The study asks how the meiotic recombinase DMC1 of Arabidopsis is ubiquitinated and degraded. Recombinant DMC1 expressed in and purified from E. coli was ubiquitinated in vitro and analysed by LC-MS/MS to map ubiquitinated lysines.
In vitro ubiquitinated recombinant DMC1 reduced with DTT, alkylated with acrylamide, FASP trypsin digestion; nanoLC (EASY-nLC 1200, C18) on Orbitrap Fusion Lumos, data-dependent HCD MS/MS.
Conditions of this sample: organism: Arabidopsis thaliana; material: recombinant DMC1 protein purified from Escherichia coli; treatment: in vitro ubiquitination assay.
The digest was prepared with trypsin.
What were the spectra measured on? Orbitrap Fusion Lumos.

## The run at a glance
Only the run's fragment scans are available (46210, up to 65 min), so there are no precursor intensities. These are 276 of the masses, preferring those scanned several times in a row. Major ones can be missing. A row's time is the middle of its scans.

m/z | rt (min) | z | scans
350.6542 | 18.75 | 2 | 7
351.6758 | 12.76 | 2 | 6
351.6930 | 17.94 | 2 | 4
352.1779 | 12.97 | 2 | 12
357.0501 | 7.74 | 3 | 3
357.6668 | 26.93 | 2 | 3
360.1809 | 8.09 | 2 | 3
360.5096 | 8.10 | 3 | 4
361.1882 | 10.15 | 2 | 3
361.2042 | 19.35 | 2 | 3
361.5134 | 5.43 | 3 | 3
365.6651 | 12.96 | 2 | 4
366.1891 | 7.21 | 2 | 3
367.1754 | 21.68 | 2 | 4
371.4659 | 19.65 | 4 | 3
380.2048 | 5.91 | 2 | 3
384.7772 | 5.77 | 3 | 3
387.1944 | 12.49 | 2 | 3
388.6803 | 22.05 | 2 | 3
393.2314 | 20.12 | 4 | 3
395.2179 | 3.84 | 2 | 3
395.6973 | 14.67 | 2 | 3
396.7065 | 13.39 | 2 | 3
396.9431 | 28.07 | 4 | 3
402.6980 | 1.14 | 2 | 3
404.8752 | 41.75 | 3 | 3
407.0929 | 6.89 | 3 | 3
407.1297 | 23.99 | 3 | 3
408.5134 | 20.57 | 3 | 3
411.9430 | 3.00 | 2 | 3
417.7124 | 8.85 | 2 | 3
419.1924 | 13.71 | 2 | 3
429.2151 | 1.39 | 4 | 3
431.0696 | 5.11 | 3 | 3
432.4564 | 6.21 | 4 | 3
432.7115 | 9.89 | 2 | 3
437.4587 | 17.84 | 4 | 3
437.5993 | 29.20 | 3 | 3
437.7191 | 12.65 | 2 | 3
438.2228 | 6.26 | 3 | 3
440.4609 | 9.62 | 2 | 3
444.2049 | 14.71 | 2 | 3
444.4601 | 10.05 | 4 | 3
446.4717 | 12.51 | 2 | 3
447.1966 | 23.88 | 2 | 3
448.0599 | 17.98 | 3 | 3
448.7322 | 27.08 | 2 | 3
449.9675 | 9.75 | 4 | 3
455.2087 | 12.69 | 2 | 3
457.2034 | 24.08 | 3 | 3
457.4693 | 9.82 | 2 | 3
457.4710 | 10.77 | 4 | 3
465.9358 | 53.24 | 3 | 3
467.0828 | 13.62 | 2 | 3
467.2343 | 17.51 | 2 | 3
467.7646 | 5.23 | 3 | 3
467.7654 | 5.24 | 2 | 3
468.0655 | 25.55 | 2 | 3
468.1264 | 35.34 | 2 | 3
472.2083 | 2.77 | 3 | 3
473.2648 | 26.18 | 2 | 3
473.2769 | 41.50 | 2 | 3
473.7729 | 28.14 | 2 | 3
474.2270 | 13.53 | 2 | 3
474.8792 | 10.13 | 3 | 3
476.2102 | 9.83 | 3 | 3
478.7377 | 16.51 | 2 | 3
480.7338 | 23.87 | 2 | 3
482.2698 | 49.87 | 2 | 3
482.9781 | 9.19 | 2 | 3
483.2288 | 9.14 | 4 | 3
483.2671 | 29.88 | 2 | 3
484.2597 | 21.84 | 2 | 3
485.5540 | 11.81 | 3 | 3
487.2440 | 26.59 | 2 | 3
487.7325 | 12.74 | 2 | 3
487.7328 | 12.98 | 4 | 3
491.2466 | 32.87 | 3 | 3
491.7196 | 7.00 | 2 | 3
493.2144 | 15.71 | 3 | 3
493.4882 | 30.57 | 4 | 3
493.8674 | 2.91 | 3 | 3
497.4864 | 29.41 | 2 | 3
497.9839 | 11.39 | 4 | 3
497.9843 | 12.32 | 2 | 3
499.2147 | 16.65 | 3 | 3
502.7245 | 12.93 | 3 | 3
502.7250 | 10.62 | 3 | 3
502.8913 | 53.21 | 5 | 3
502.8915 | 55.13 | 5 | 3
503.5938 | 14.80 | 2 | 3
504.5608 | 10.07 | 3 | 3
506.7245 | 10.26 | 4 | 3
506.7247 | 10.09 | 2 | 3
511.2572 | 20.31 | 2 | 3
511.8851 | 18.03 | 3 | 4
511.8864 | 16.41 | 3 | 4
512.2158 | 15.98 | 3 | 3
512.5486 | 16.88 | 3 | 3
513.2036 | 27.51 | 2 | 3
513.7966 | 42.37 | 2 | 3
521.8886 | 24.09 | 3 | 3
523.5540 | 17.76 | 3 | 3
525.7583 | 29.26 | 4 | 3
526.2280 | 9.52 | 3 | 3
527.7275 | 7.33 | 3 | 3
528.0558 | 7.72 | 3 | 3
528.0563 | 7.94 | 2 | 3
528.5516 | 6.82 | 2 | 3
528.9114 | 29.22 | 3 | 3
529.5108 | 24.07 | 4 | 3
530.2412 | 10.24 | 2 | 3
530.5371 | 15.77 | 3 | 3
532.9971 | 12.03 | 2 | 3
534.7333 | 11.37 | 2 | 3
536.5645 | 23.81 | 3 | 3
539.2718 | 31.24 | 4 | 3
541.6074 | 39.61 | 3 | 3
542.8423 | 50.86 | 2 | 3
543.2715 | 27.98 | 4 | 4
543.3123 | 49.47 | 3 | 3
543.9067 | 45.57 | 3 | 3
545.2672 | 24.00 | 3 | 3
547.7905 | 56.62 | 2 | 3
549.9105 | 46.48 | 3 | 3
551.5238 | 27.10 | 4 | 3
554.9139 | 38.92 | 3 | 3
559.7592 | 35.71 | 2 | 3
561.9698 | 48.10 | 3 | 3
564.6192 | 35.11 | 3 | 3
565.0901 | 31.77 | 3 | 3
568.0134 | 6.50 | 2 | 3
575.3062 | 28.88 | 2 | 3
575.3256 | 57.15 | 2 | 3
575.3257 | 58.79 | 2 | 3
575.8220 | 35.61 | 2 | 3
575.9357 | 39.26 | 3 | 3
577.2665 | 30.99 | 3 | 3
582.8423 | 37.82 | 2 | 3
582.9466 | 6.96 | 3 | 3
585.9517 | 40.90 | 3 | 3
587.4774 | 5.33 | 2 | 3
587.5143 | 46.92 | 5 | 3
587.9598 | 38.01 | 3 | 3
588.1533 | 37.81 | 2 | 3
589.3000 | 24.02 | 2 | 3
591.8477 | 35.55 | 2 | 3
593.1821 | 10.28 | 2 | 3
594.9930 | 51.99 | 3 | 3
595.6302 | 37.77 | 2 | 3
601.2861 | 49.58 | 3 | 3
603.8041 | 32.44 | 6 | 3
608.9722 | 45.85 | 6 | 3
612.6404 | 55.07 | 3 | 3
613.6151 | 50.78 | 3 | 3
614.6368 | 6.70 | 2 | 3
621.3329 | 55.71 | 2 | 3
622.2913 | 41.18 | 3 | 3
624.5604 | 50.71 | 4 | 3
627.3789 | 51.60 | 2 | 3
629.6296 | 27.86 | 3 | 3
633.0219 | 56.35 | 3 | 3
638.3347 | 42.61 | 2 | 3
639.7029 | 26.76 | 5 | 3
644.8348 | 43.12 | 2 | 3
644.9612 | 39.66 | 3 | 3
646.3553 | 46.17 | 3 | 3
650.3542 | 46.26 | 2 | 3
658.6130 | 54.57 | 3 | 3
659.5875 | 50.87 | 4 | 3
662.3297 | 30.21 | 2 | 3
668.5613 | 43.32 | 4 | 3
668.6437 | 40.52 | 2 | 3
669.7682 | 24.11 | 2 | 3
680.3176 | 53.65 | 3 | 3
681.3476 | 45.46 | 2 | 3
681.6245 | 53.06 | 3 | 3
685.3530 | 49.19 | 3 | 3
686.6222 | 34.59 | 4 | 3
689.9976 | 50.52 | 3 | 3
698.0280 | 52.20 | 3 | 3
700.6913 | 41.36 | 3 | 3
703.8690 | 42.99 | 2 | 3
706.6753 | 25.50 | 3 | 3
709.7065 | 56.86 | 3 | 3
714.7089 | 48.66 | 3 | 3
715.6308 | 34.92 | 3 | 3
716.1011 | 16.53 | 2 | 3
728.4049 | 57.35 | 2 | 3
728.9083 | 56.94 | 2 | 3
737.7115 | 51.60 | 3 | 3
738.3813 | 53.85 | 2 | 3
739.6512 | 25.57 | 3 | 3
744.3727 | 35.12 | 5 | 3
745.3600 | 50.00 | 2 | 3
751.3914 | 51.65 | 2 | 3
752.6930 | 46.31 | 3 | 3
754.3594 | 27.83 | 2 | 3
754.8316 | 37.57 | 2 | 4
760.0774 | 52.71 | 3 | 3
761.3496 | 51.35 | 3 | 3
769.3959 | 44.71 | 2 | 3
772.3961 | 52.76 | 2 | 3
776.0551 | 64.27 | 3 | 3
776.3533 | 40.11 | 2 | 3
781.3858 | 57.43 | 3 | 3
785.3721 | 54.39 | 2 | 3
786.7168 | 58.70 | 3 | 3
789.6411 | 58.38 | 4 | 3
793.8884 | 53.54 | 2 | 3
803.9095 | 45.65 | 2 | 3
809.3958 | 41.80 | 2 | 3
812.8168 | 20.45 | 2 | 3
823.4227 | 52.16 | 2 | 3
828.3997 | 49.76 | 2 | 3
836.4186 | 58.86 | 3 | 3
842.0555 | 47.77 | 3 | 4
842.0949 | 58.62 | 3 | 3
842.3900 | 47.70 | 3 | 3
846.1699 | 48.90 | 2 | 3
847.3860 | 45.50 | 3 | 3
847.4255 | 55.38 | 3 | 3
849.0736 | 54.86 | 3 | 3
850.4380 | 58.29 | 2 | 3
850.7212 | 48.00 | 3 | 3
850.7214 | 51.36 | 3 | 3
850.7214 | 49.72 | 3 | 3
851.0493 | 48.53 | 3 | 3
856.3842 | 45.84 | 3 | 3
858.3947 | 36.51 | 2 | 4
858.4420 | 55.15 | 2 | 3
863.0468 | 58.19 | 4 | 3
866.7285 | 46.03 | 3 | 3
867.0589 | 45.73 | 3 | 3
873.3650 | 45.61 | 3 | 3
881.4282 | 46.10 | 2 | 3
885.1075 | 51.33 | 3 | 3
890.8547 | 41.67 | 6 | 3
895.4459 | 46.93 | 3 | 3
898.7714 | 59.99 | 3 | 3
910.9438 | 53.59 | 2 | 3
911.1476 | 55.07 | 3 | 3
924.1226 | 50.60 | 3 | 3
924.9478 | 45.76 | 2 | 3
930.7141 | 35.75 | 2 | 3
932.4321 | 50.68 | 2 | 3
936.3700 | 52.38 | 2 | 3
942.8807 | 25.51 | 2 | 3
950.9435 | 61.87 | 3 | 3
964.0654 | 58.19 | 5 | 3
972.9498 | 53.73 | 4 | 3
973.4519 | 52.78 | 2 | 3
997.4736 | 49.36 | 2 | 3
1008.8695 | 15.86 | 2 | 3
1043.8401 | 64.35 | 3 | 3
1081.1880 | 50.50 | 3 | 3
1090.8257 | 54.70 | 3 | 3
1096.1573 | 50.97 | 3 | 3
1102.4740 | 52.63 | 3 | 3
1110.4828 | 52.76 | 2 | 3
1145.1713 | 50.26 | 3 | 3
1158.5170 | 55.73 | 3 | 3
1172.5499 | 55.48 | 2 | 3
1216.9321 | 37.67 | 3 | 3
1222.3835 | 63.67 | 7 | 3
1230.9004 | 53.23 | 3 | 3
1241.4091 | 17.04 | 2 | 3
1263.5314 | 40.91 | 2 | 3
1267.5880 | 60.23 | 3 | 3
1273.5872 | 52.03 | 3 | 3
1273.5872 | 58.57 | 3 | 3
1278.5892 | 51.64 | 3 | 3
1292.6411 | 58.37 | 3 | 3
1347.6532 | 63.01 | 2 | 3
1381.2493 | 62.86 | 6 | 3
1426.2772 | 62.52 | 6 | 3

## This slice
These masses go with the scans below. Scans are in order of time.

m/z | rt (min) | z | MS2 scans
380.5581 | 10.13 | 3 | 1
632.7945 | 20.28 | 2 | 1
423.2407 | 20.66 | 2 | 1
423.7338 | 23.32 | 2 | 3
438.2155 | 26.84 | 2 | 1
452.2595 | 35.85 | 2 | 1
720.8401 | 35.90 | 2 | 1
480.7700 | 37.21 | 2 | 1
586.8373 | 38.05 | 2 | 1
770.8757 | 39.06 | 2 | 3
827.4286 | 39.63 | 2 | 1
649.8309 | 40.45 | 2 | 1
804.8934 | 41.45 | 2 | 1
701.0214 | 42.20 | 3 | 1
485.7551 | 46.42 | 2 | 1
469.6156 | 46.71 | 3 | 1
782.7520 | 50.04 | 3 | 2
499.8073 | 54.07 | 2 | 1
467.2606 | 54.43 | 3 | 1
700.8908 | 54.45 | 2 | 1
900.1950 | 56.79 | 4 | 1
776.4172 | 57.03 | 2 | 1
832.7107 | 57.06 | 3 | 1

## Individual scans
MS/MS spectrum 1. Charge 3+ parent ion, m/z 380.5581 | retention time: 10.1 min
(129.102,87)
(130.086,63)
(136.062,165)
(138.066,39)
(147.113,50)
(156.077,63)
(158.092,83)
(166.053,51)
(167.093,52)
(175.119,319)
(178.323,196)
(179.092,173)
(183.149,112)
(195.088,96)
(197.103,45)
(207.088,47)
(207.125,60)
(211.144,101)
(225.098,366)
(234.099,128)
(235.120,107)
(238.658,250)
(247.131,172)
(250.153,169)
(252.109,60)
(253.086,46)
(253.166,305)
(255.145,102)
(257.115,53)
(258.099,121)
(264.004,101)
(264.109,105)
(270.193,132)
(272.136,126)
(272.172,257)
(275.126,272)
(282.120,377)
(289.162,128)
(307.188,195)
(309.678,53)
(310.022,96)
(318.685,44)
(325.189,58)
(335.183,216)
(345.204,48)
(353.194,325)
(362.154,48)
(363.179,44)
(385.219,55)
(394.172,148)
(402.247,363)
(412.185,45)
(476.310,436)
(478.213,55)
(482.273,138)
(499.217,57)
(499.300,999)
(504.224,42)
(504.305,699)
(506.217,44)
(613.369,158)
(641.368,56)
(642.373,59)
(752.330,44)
Labelled peaks:
y1+: 175.119
y2+: 289.162
y3+: 402.247
y4+: 499.300
y4++: 250.153
y5++: 318.685
b2+: 270.193
b4+: 504.305
b5+: 641.368
y1-NH3+: 158.092
y2-NH3+: 272.136
y3-NH3+: 385.219
y4-NH3+: 482.273
b2-NH3+: 253.166
a4+: 476.310
a5+: 613.369
int PLN: 325.189
Proposed sequence: IRPHHPLNR 99%

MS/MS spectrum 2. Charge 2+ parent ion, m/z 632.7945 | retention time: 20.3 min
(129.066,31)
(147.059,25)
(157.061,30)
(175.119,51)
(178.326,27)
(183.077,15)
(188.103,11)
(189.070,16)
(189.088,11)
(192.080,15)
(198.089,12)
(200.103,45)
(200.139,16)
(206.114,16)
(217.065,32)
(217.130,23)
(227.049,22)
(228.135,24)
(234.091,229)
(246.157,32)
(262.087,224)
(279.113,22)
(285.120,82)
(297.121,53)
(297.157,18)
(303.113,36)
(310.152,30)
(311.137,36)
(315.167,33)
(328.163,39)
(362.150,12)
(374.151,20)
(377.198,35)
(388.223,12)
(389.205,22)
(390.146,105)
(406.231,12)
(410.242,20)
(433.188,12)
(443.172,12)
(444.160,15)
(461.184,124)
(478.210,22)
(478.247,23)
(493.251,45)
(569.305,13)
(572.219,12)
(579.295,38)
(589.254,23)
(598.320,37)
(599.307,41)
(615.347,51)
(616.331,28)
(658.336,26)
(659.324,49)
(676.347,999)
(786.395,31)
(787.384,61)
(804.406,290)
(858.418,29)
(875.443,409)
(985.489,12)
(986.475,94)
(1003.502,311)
Labelled peaks:
y1+: 175.119
y2+: 246.157
y3+: 377.198
y4+: 478.247
y5+: 579.295
y6+: 676.347
y7+: 804.406
y8+: 875.443
y9+: 1003.502
b2+: 262.087
b3+: 390.146
b4+: 461.184
y6-H2O+: 658.336
y6-NH3+: 659.324
y7-H2O+: 786.395
y7-NH3+: 787.384
y8-NH3+: 858.418
y9-H2O+: 985.489
y9-NH3+: 986.475
y9-H2O++: 493.251
b4-H2O+: 443.172
b4-NH3+: 444.160
b5-NH3+: 572.219
a2+: 234.091
a3+: 362.150
a4+: 433.188
int QA: 200.103
int AQP: 297.157
int C(pam)Q: 303.113
int QAQ: 328.163
int C(pam)QA: 374.151
Proposed sequence: SC(pam)QAQPTTMAR 99%

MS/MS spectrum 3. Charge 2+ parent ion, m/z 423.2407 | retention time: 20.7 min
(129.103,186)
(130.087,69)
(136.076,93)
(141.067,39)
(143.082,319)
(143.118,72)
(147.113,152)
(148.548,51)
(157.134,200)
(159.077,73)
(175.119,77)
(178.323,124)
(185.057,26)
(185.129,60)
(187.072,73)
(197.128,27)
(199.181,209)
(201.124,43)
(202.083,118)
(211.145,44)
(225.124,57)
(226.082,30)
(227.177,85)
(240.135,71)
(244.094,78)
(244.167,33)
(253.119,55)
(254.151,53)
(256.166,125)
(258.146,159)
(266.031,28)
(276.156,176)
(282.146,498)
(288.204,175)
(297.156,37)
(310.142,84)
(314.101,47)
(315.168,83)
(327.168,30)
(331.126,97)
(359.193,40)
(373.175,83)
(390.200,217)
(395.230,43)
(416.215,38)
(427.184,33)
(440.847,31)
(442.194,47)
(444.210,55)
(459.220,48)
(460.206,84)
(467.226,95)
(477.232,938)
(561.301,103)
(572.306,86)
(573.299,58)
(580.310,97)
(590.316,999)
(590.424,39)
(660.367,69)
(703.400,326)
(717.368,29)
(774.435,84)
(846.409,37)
Labelled peaks:
y1+: 147.113
y2+: 276.156
y3+: 390.200
y4+: 477.232
y5+: 590.316
y6+: 703.400
y7+: 774.435
b2+: 143.082
b3+: 256.166
y1-H2O+: 129.103
y1-NH3+: 130.087
y2-H2O+: 258.146
y3-NH3+: 373.175
y4-H2O+: 459.220
y4-NH3+: 460.206
y5-H2O+: 572.306
int AI-CO: 157.134
int AI: 185.129
int IL-CO: 199.181
int LS: 201.124
int SN: 202.083
int NE-H2O: 226.082
int IL: 227.177
int NE: 244.094
int LSN-H2O: 297.156
int LSN: 315.168
int SNE: 331.126
int LSNE: 444.210
Proposed sequence: AAILSNEK 99%

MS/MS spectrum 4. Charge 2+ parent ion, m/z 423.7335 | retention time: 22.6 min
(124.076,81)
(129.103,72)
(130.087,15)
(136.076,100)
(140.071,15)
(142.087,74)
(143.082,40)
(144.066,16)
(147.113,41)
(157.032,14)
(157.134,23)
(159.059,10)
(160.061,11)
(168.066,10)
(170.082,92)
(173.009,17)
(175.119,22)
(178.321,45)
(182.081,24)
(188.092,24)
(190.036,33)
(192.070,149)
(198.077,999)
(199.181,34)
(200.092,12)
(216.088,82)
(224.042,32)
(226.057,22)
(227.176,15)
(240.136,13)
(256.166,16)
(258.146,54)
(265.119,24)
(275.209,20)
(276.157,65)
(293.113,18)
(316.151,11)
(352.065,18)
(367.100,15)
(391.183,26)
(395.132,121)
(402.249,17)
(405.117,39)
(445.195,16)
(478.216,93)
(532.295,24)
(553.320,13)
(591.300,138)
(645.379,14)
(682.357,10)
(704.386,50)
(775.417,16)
Compared with scan 3, the neutral mass is about 0.99 Da heavier. Recurring here: scan 3's b2+, b3+, y1+ and y2+. Shifted by that mass: scan 3's y3+ to 391.183, y4+ to 478.216, y5+ to 591.300, y6+ to 704.386, y7+ to 775.417.
Labelled peaks:
y1+: 147.113
y2+: 276.157
y3+: 391.183
y4+: 478.216
y5+: 591.300
y6+: 704.386
y7+: 775.417
b2+: 143.082
b3+: 256.166
y1-H2O+: 129.103
y1-NH3+: 130.087
y2-H2O+: 258.146
Proposed sequence: AAILSN(deam)EK 99%

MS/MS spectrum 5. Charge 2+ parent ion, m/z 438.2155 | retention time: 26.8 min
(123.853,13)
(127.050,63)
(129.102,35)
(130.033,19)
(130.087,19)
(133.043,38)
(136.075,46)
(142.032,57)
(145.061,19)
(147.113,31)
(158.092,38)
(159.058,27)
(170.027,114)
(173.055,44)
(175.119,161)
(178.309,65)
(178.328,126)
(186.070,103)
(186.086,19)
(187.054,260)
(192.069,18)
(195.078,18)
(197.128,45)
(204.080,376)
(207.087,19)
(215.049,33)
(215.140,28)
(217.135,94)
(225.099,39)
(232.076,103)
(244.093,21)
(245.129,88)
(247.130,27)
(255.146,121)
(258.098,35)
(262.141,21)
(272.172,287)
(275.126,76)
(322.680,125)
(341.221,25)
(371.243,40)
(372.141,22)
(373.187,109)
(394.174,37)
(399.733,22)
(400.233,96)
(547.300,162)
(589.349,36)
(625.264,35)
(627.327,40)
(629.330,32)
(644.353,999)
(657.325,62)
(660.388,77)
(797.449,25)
Labelled peaks:
y1+: 175.119
y2+: 272.172
y3+: 400.233
y4+: 547.300
y5+: 644.353
y5++: 322.680
b2+: 232.076
y1-NH3+: 158.092
y2-NH3+: 255.146
y5-NH3+: 627.327
a2+: 204.080
int PF-CO: 217.135
int PF: 245.129
int PFQ: 373.187
Proposed sequence: GC(pam)PFQPR 99%

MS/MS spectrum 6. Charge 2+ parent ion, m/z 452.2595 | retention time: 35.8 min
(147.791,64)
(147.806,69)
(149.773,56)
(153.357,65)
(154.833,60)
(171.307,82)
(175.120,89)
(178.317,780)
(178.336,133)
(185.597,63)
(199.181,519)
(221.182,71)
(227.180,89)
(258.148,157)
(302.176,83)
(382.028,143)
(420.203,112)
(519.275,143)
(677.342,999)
Labelled peaks:
y1+: 175.120
y4+: 420.203
y5+: 519.275
y7+: 677.342
b2+: 227.180
a2+: 199.181
int SAV: 258.148
Proposed sequence: LISAVMGGR 80%; or anything else 20%

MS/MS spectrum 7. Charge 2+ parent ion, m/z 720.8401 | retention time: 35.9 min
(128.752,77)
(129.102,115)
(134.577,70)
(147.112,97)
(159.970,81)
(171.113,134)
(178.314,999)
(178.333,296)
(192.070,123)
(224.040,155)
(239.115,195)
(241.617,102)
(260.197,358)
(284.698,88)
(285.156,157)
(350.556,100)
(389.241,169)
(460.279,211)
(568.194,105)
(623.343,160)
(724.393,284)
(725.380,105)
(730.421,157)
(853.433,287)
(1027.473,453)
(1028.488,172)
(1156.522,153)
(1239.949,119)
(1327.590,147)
Labelled peaks:
y1+: 147.112
y2+: 260.197
y3+: 389.241
y4+: 460.279
y5+: 623.343
y6+: 724.393
y7+: 853.433
y8+: 1027.473
y9+: 1156.522
y11+: 1327.590
b2+: 171.113
b3+: 285.156
y1-H2O+: 129.102
Proposed sequence: LGNEC(pam)ETYAELK 99%

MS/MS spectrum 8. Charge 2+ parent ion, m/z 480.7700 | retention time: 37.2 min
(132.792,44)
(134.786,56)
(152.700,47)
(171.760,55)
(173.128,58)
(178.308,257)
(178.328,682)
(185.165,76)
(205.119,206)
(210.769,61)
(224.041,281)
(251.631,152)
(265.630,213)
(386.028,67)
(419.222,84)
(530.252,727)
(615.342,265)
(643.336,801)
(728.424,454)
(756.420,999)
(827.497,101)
Labelled peaks:
y2+: 205.119
b4+: 530.252
b4++: 265.630
b5+: 643.336
b6+: 756.420
a5+: 615.342
a6+: 728.424
Proposed sequence: RMNQLLVS 90%

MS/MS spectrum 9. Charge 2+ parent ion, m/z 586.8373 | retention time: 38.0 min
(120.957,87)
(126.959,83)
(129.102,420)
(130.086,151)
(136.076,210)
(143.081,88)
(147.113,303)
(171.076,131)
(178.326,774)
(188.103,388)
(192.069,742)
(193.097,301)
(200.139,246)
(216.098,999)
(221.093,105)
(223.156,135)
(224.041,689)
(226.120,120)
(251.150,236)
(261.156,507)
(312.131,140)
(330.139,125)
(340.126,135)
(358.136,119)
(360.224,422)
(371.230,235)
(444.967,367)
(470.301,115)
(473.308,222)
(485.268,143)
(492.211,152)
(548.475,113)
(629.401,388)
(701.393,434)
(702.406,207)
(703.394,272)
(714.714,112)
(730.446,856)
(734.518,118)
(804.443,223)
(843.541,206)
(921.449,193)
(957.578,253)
Labelled peaks:
y1+: 147.113
y2+: 261.156
y3+: 360.224
y4+: 473.308
y6+: 629.401
y7+: 730.446
y9+: 957.578
b2+: 216.098
b3+: 330.139
y1-H2O+: 129.102
y1-NH3+: 130.086
b3-H2O+: 312.131
a2+: 188.103
int ITGV: 371.230
Proposed sequence: NTNITGVIVNK 99%

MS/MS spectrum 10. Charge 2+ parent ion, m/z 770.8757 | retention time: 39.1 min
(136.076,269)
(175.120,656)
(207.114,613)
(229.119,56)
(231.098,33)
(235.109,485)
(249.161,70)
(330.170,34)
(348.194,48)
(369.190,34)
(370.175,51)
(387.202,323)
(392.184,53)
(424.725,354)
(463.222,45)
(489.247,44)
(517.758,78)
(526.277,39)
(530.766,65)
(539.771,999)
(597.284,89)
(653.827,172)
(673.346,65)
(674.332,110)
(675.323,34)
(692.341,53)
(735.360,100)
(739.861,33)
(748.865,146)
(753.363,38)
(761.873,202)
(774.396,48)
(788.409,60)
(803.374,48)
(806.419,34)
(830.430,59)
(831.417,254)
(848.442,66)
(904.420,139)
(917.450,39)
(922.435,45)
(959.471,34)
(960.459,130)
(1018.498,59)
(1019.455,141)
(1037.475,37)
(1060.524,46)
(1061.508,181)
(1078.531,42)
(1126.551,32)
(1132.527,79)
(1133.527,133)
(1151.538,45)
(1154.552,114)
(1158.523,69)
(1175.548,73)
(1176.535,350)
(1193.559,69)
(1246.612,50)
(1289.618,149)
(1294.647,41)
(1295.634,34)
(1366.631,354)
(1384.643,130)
Labelled peaks:
y1+: 175.120
y3+: 387.202
y7+: 848.442
y7++: 424.725
y8++: 489.247
y9+: 1078.531
y9++: 539.771
y10+: 1193.559
y10++: 597.284
y11++: 653.827
y12++: 735.360
b2+: 235.109
b3+: 348.194
b4+: 463.222
b10+: 1154.552
b12+: 1366.631
y3-H2O+: 369.190
y3-NH3+: 370.175
y4-NH3+: 526.277
y5-NH3+: 673.346
y6-NH3+: 774.396
y7-H2O+: 830.430
y7-NH3+: 831.417
y8-H2O+: 959.471
y8-NH3+: 960.459
y9-H2O+: 1060.524
y9-NH3+: 1061.508
y9-H2O++: 530.766
y10-H2O+: 1175.548
y10-NH3+: 1176.535
y11-NH3+: 1289.618
a2+: 207.114
precursor-H2O++: 761.873
int ID: 229.119
int TE: 231.098
int IDT: 330.170
int YID: 392.184
Imm-Y: 136.076
Proposed sequence: AYIDTEGTFRPDR 99%

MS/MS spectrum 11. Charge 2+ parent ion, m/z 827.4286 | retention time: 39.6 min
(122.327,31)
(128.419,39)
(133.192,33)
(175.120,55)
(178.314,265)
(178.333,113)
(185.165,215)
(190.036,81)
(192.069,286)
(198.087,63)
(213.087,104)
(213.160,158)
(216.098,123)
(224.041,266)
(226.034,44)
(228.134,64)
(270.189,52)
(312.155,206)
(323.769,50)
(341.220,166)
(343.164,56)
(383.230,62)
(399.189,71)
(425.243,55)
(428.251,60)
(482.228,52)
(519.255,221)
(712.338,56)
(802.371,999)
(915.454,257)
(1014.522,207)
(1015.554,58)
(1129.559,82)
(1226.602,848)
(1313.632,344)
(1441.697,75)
Labelled peaks:
y1+: 175.120
y5+: 519.255
y8+: 802.371
y9+: 915.454
y10+: 1014.522
y11+: 1129.559
y12+: 1226.602
y13+: 1313.632
y14+: 1441.697
b2+: 213.160
b3+: 341.220
b4+: 428.251
a2+: 185.165
int QS-H2O: 198.087
int PD: 213.087
int QS: 216.098
int VQ: 228.134
int PDV: 312.155
int SPDV: 399.189
int PDVI: 425.243
Proposed sequence: IVQSPDVIPADSEAGR 99%

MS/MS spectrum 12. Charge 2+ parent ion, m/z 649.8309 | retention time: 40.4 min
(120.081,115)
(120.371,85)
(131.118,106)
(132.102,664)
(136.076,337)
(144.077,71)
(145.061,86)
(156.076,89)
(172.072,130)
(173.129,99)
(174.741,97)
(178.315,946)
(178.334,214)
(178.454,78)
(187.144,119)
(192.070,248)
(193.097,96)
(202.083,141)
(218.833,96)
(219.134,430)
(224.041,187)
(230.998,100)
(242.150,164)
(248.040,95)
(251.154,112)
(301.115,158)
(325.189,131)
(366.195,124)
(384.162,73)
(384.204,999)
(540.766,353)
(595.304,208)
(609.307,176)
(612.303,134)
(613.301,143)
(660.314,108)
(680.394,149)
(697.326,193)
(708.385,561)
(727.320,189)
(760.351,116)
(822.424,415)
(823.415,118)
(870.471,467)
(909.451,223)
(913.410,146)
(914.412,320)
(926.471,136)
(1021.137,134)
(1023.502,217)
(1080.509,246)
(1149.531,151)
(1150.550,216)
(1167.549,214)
Labelled peaks:
y1+: 132.102
y2+: 219.134
b3+: 384.204
b5+: 595.304
b6+: 708.385
b7+: 822.424
b8+: 909.451
b9+: 1023.502
b10+: 1080.509
b10++: 540.766
b11+: 1167.549
b3-H2O+: 366.195
b11-H2O+: 1149.531
int NG-CO: 144.077
int GS: 145.061
int NG: 172.072
int NS: 202.083
int PNI: 325.189
Imm-F: 120.081
Proposed sequence: VFHPNINSNGSI 99%

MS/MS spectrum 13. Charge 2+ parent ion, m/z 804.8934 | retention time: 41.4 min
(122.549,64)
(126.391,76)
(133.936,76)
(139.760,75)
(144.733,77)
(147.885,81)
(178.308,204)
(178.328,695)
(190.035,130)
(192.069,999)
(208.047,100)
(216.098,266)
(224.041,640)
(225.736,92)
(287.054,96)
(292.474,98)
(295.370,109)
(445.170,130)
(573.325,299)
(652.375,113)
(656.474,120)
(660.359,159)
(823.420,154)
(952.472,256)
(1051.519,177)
Labelled peaks:
y5+: 573.325
y6+: 660.359
y7+: 823.420
y8+: 952.472
b2+: 216.098
b4+: 445.170
Proposed sequence: SQNDLVEYSPVTEK 99%

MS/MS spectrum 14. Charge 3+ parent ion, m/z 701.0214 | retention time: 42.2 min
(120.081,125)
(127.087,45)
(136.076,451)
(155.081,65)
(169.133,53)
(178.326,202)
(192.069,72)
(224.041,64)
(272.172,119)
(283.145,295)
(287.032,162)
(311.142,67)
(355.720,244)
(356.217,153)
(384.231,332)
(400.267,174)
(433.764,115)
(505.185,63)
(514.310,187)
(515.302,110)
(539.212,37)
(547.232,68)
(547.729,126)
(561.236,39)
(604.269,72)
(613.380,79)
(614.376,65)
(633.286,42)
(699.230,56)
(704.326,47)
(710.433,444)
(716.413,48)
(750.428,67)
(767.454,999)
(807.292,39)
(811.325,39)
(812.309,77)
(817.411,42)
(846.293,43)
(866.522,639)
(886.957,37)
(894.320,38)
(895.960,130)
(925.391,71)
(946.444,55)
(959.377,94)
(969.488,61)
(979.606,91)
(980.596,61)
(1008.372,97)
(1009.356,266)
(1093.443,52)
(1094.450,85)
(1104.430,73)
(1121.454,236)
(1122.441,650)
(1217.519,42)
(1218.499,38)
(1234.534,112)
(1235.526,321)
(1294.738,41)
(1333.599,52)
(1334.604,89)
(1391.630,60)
Labelled peaks:
y2+: 272.172
y3+: 400.267
y4+: 514.310
y5+: 613.380
y6+: 710.433
y6++: 355.720
y7+: 767.454
y7++: 384.231
y8+: 866.522
y8++: 433.764
y9+: 979.606
y12+: 1294.738
y13++: 716.413
y16++: 895.960
y17++: 969.488
b2+: 311.142
b6+: 807.292
b7+: 894.320
b8+: 1009.356
b8++: 505.185
b9+: 1122.441
b10+: 1235.526
b11+: 1334.604
y7-NH3+: 750.428
y16-H2O++: 886.957
b9-H2O+: 1104.430
b10-H2O+: 1217.519
b10-NH3+: 1218.499
a2+: 283.145
a9+: 1094.450
int GP-CO: 127.087
int GP: 155.081
Imm-F: 120.081
Imm-Y: 136.076
Proposed sequence: YFDEDHSN(deam)LIVGPVNKPR 95%

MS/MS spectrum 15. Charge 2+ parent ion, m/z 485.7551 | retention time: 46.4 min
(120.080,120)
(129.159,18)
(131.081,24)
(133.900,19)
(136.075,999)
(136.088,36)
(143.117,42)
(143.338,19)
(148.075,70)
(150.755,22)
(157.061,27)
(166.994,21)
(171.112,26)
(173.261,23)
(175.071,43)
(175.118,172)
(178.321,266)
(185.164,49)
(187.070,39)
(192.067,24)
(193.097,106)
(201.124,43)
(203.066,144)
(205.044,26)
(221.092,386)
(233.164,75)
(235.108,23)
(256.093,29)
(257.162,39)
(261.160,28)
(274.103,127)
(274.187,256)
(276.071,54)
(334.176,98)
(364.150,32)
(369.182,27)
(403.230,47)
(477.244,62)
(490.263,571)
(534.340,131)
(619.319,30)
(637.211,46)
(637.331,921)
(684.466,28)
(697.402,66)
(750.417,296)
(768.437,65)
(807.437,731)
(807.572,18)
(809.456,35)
Labelled peaks:
y1+: 175.118
y2+: 274.187
y3+: 403.230
y4+: 490.263
y5+: 637.331
y6+: 750.417
y7+: 807.437
b2+: 221.092
b3+: 334.176
y2-NH3+: 257.162
y5-H2O+: 619.319
a2+: 193.097
precursor-NH3++: 477.244
int GL-CO: 143.117
int GL: 171.112
int LF-CO: 233.164
int FS: 235.108
int LF: 261.160
int FSE: 364.150
Imm-F: 120.080
Imm-Y: 136.075
Proposed sequence: YGLFSEVR 99%

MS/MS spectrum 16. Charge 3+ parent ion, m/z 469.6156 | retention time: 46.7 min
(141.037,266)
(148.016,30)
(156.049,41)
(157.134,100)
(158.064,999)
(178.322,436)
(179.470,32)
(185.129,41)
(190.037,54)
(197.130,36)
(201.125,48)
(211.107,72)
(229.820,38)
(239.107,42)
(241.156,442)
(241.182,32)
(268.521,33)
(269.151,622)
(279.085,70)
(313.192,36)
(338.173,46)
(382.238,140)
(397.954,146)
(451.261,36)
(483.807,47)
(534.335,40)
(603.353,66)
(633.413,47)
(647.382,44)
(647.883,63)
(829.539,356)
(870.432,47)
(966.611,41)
Labelled peaks:
y4+: 534.335
y5+: 633.413
y7+: 829.539
y8+: 966.611
y8++: 483.807
y11++: 647.382
b2+: 185.129
b3+: 313.192
y10-NH3++: 603.353
a2+: 157.134
y11++ M+1: 647.883
Proposed sequence: LAQQHPVVVLFR 99%

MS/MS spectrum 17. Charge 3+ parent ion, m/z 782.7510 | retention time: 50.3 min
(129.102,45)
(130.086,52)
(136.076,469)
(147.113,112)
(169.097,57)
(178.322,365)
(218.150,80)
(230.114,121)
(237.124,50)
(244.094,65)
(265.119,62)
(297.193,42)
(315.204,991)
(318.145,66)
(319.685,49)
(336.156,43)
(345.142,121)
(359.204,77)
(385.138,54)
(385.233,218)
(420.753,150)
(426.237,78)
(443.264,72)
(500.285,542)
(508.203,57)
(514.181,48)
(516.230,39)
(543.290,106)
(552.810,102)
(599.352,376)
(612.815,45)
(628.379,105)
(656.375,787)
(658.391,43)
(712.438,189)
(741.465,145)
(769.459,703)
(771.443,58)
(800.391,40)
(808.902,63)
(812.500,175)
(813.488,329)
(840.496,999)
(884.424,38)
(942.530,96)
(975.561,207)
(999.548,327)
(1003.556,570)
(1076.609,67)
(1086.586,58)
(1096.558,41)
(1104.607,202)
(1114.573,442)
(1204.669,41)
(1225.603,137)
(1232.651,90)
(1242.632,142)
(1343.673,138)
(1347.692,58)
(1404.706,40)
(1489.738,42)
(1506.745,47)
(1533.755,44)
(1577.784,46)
Labelled peaks:
y1+: 147.113
y2+: 218.150
y3+: 315.204
y4+: 443.264
y5+: 500.285
y6+: 599.352
y7+: 712.438
y8+: 813.488
y9+: 942.530
y10+: 999.548
y11+: 1114.573
y12+: 1242.632
y13+: 1343.673
y14+: 1506.745
y15+: 1577.784
b3+: 359.204
b5+: 543.290
b6+: 656.375
b7+: 769.459
b7++: 385.233
b8+: 840.496
b8++: 420.753
b9+: 1003.556
b10+: 1104.607
b10++: 552.810
b12+: 1347.692
b13+: 1404.706
b14+: 1533.755
y1-H2O+: 129.102
y1-NH3+: 130.086
y3-H2O+: 297.193
y4-NH3+: 426.237
y11-H2O+: 1096.558
y12-NH3+: 1225.603
y12-H2O++: 612.815
b6-H2O++: 319.685
b10-H2O+: 1086.586
b15-H2O++: 808.902
a6+: 628.379
a7+: 741.465
a8+: 812.500
a9+: 975.561
a10+: 1076.609
int PA: 169.097
int TQ: 230.114
int YT-CO: 237.124
int QD: 244.094
int YT: 265.119
int AYT-H2O: 318.145
int AYT: 336.156
int TQD: 345.142
int YTQD: 508.203
Imm-Y: 136.076
Proposed sequence: RTTPSIIAYTQDGETLVGQPAK 99%

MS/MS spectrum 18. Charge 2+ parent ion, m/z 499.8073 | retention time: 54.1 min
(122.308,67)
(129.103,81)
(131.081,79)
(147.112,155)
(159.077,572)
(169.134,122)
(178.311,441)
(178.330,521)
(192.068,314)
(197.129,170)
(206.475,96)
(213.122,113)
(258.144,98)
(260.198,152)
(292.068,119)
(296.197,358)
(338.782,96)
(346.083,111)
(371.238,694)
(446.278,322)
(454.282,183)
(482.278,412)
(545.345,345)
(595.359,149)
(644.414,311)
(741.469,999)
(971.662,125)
Labelled peaks:
y1+: 147.112
y2+: 260.198
y3+: 446.278
y4+: 545.345
y5+: 644.414
y6+: 741.469
y6++: 371.238
b2+: 159.077
b3+: 258.144
y1-H2O+: 129.103
a2+: 131.081
int VP-CO: 169.134
int VP: 197.129
int VPV: 296.197
int PVVW: 482.278
int PVVWI: 595.359
Proposed sequence: TGVPVVWIK 99%

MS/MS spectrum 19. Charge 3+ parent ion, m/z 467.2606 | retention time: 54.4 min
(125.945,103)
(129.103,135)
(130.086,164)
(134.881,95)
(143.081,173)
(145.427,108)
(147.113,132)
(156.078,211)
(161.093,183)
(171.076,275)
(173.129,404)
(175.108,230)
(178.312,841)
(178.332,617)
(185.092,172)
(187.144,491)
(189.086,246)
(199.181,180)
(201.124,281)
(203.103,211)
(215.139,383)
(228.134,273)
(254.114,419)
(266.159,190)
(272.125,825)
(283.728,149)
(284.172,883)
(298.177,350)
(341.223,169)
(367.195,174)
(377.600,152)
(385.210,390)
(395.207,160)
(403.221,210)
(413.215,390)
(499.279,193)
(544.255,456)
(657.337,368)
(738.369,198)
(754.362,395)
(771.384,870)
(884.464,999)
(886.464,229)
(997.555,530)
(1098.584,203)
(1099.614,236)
Labelled peaks:
y1+: 147.113
y2+: 284.172
y3+: 413.215
y4+: 544.255
y5+: 657.337
y6+: 771.384
y7+: 884.464
y8+: 997.555
y8++: 499.279
b2+: 201.124
b4+: 403.221
y1-H2O+: 129.103
y1-NH3+: 130.086
y2-H2O+: 266.159
y3-H2O+: 395.207
y6-NH3+: 754.362
b4-H2O+: 385.210
a2+: 173.129
int ST-CO: 161.093
int ST-H2O: 171.076
int TT-CO: 175.108
int TT-H2O: 185.092
int TL-CO: 187.144
int ST: 189.086
int TT: 203.103
int TL: 215.139
int LN: 228.134
Proposed sequence: ISTTLLNLMEHK 99%

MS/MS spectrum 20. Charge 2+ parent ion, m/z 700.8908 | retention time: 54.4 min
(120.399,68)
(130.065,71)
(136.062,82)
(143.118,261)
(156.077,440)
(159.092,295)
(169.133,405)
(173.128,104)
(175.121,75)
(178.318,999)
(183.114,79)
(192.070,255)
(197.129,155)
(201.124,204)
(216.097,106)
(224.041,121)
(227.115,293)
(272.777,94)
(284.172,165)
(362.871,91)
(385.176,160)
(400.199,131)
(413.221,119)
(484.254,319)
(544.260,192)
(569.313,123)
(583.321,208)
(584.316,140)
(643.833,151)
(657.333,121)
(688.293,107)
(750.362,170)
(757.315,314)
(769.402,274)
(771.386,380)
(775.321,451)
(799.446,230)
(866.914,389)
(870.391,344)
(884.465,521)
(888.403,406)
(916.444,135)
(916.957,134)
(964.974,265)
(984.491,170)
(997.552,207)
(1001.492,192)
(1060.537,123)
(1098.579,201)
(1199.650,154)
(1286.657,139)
Labelled peaks:
y2+: 284.172
y3+: 413.221
y4+: 544.260
y5+: 657.333
y6+: 771.386
y7+: 884.465
y8+: 997.552
y9+: 1098.579
y10+: 1199.650
y11+: 1286.657
y11++: 643.833
b2+: 201.124
b2-H2O+: 183.114
a2+: 173.128
Proposed sequence: ISTTLLNLMEHK isolated at M+1 99%

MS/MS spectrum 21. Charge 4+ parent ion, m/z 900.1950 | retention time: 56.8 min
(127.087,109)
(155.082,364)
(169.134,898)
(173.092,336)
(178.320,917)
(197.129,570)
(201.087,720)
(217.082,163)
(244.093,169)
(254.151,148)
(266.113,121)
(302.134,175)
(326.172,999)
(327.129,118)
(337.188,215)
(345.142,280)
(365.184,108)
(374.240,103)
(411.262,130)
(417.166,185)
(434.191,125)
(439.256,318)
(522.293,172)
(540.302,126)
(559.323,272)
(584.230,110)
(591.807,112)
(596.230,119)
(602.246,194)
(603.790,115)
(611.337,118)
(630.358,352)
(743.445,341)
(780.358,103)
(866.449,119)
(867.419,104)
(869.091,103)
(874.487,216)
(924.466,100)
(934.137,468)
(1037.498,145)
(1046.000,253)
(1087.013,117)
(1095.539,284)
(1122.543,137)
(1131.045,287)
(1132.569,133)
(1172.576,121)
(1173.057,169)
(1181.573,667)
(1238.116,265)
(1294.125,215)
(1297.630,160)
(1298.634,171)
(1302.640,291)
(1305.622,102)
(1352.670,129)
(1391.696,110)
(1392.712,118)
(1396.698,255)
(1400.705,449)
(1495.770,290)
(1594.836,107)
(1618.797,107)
Labelled peaks:
y3+: 374.240
y5+: 559.323
y6+: 630.358
y7+: 743.445
y8+: 874.487
y11++: 591.807
y12+: 1297.630
y13+: 1396.698
y14+: 1495.770
y15+: 1594.836
y16++: 866.449
y19++: 1046.000
y20++: 1095.539
y21++: 1131.045
y22++: 1181.573
y23++: 1238.116
y24++: 1302.640
y26++: 1400.705
y26+++: 934.137
b2+: 201.087
b3+: 302.134
b4+: 417.166
b6+: 602.246
b25++: 1294.125
y19-NH3++: 1037.498
y20-NH3++: 1087.013
y21-NH3++: 1122.543
y22-H2O++: 1172.576
y22-NH3++: 1173.057
b6-H2O+: 584.230
b8-H2O+: 780.358
b16-H2O+: 1618.797
a2+: 173.092
int GP-CO: 127.087
int GP: 155.082
int PV-CO: 169.134
int PV: 197.129
int TD: 217.082
int DQ: 244.093
int GPV: 254.151
int PVE: 326.172
int TDQ-H2O: 327.129
int TDQ: 345.142
int PVEI: 439.256
int PVPVE: 522.293
int PVEIT: 540.302
int PVEITA: 611.337
y12+ M+1: 1298.634
Proposed sequence: AETDQGPVPVEITAVEDDHVVVDGNHMLAGQNLK 99%

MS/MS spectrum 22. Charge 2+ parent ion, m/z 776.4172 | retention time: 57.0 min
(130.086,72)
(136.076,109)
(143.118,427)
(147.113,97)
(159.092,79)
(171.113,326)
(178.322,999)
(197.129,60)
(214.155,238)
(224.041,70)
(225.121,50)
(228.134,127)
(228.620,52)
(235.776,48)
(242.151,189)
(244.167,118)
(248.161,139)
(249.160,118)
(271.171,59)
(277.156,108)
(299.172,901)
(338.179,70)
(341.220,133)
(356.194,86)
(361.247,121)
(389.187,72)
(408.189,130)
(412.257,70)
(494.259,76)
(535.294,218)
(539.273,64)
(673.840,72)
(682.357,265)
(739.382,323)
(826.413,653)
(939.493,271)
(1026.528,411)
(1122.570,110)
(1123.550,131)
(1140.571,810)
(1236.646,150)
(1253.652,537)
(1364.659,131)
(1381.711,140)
Labelled peaks:
y1+: 147.113
y2+: 248.161
y3+: 361.247
y4+: 535.294
y5+: 682.357
y6+: 739.382
y7+: 826.413
y8+: 939.493
y9+: 1026.528
y10+: 1140.571
y11+: 1253.652
y12+: 1381.711
b2+: 171.113
b3+: 299.172
b4+: 412.257
y1-NH3+: 130.086
y10-H2O+: 1122.570
y10-NH3+: 1123.550
y11-NH3+: 1236.646
a2+: 143.118
a3+: 271.171
int QL-CO: 214.155
int VQ: 228.134
int QL: 242.151
int VQL: 341.220
int QLN: 356.194
int C(pam)LT: 389.187
Proposed sequence: AVQLNSLSGFC(pam)LTK 99%

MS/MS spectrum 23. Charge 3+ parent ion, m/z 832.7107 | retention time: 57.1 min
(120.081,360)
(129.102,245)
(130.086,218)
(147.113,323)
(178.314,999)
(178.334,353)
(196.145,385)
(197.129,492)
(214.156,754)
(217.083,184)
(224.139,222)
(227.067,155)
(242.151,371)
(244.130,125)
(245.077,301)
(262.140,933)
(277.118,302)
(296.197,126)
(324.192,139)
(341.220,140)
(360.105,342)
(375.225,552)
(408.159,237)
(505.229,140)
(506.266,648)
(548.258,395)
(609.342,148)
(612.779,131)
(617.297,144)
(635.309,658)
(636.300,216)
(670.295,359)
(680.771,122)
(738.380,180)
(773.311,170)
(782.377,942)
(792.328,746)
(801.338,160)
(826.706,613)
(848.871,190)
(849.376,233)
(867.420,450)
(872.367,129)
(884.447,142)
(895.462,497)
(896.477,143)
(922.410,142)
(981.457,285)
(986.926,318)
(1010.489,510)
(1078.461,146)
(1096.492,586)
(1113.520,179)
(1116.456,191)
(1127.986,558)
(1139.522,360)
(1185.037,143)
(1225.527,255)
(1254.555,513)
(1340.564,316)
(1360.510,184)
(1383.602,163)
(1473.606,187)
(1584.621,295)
Labelled peaks:
y1+: 147.113
y2+: 262.140
y3+: 375.225
y4+: 506.266
y5+: 635.309
y6+: 782.377
y7+: 895.462
y8+: 1010.489
y9+: 1139.522
y10+: 1254.555
y11+: 1383.602
y17++: 1078.461
y18++: 1127.986
b2+: 242.151
b3+: 341.220
b7+: 884.447
b9+: 1113.520
b13++: 801.338
y1-H2O+: 129.102
y1-NH3+: 130.086
y2-H2O+: 244.130
y5-H2O+: 617.297
b2-H2O+: 224.139
b3-NH3+: 324.192
b5-NH3+: 609.342
b6-NH3+: 738.380
b7-NH3+: 867.420
b8-NH3+: 981.457
b9-NH3+: 1096.492
b9-H2O++: 548.258
b10-NH3+: 1225.527
b10-H2O++: 612.779
b11-NH3+: 1340.564
b11-H2O++: 670.295
b13-NH3+: 1584.621
b13-H2O++: 792.328
b14-H2O++: 848.871
b15-H2O++: 922.410
b16-H2O++: 986.926
a2+: 214.156
precursor-H2O+++: 826.706
int DE-CO: 217.083
int DE-H2O: 227.067
int DE: 245.077
int FE: 277.118
int DED: 360.105
int FEM: 408.159
int EDLF: 505.229
Imm-F: 120.081
b14-H2O++ M+1: 849.376
Proposed sequence: QLVEREENDEDEDLFEMIDK 99%

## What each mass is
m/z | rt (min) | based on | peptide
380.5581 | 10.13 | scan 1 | IRPHHPLNR
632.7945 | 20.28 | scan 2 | SC(pam)QAQPTTMAR
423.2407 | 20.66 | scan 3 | AAILSNEK
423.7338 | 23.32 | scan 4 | AAILSN(deam)EK
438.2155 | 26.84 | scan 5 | GC(pam)PFQPR
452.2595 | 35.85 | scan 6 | LISAVMGGR (uncertain)
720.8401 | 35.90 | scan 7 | LGNEC(pam)ETYAELK
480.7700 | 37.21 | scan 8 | RMNQLLVS
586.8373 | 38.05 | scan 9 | NTNITGVIVNK
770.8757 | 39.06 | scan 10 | AYIDTEGTFRPDR
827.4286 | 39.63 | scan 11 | IVQSPDVIPADSEAGR
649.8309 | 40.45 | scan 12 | VFHPNINSNGSI
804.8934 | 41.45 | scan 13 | SQNDLVEYSPVTEK
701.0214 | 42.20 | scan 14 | YFDEDHSN(deam)LIVGPVNKPR
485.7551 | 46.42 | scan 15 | YGLFSEVR
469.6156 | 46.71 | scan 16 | LAQQHPVVVLFR
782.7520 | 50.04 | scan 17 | RTTPSIIAYTQDGETLVGQPAK
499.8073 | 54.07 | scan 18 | TGVPVVWIK
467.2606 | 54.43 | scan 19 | ISTTLLNLMEHK
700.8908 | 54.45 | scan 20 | ISTTLLNLMEHK isolated at M+1
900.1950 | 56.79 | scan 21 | AETDQGPVPVEITAVEDDHVVVDGNHMLAGQNLK
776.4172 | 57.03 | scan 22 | AVQLNSLSGFC(pam)LTK
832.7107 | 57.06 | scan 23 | QLVEREENDEDEDLFEMIDK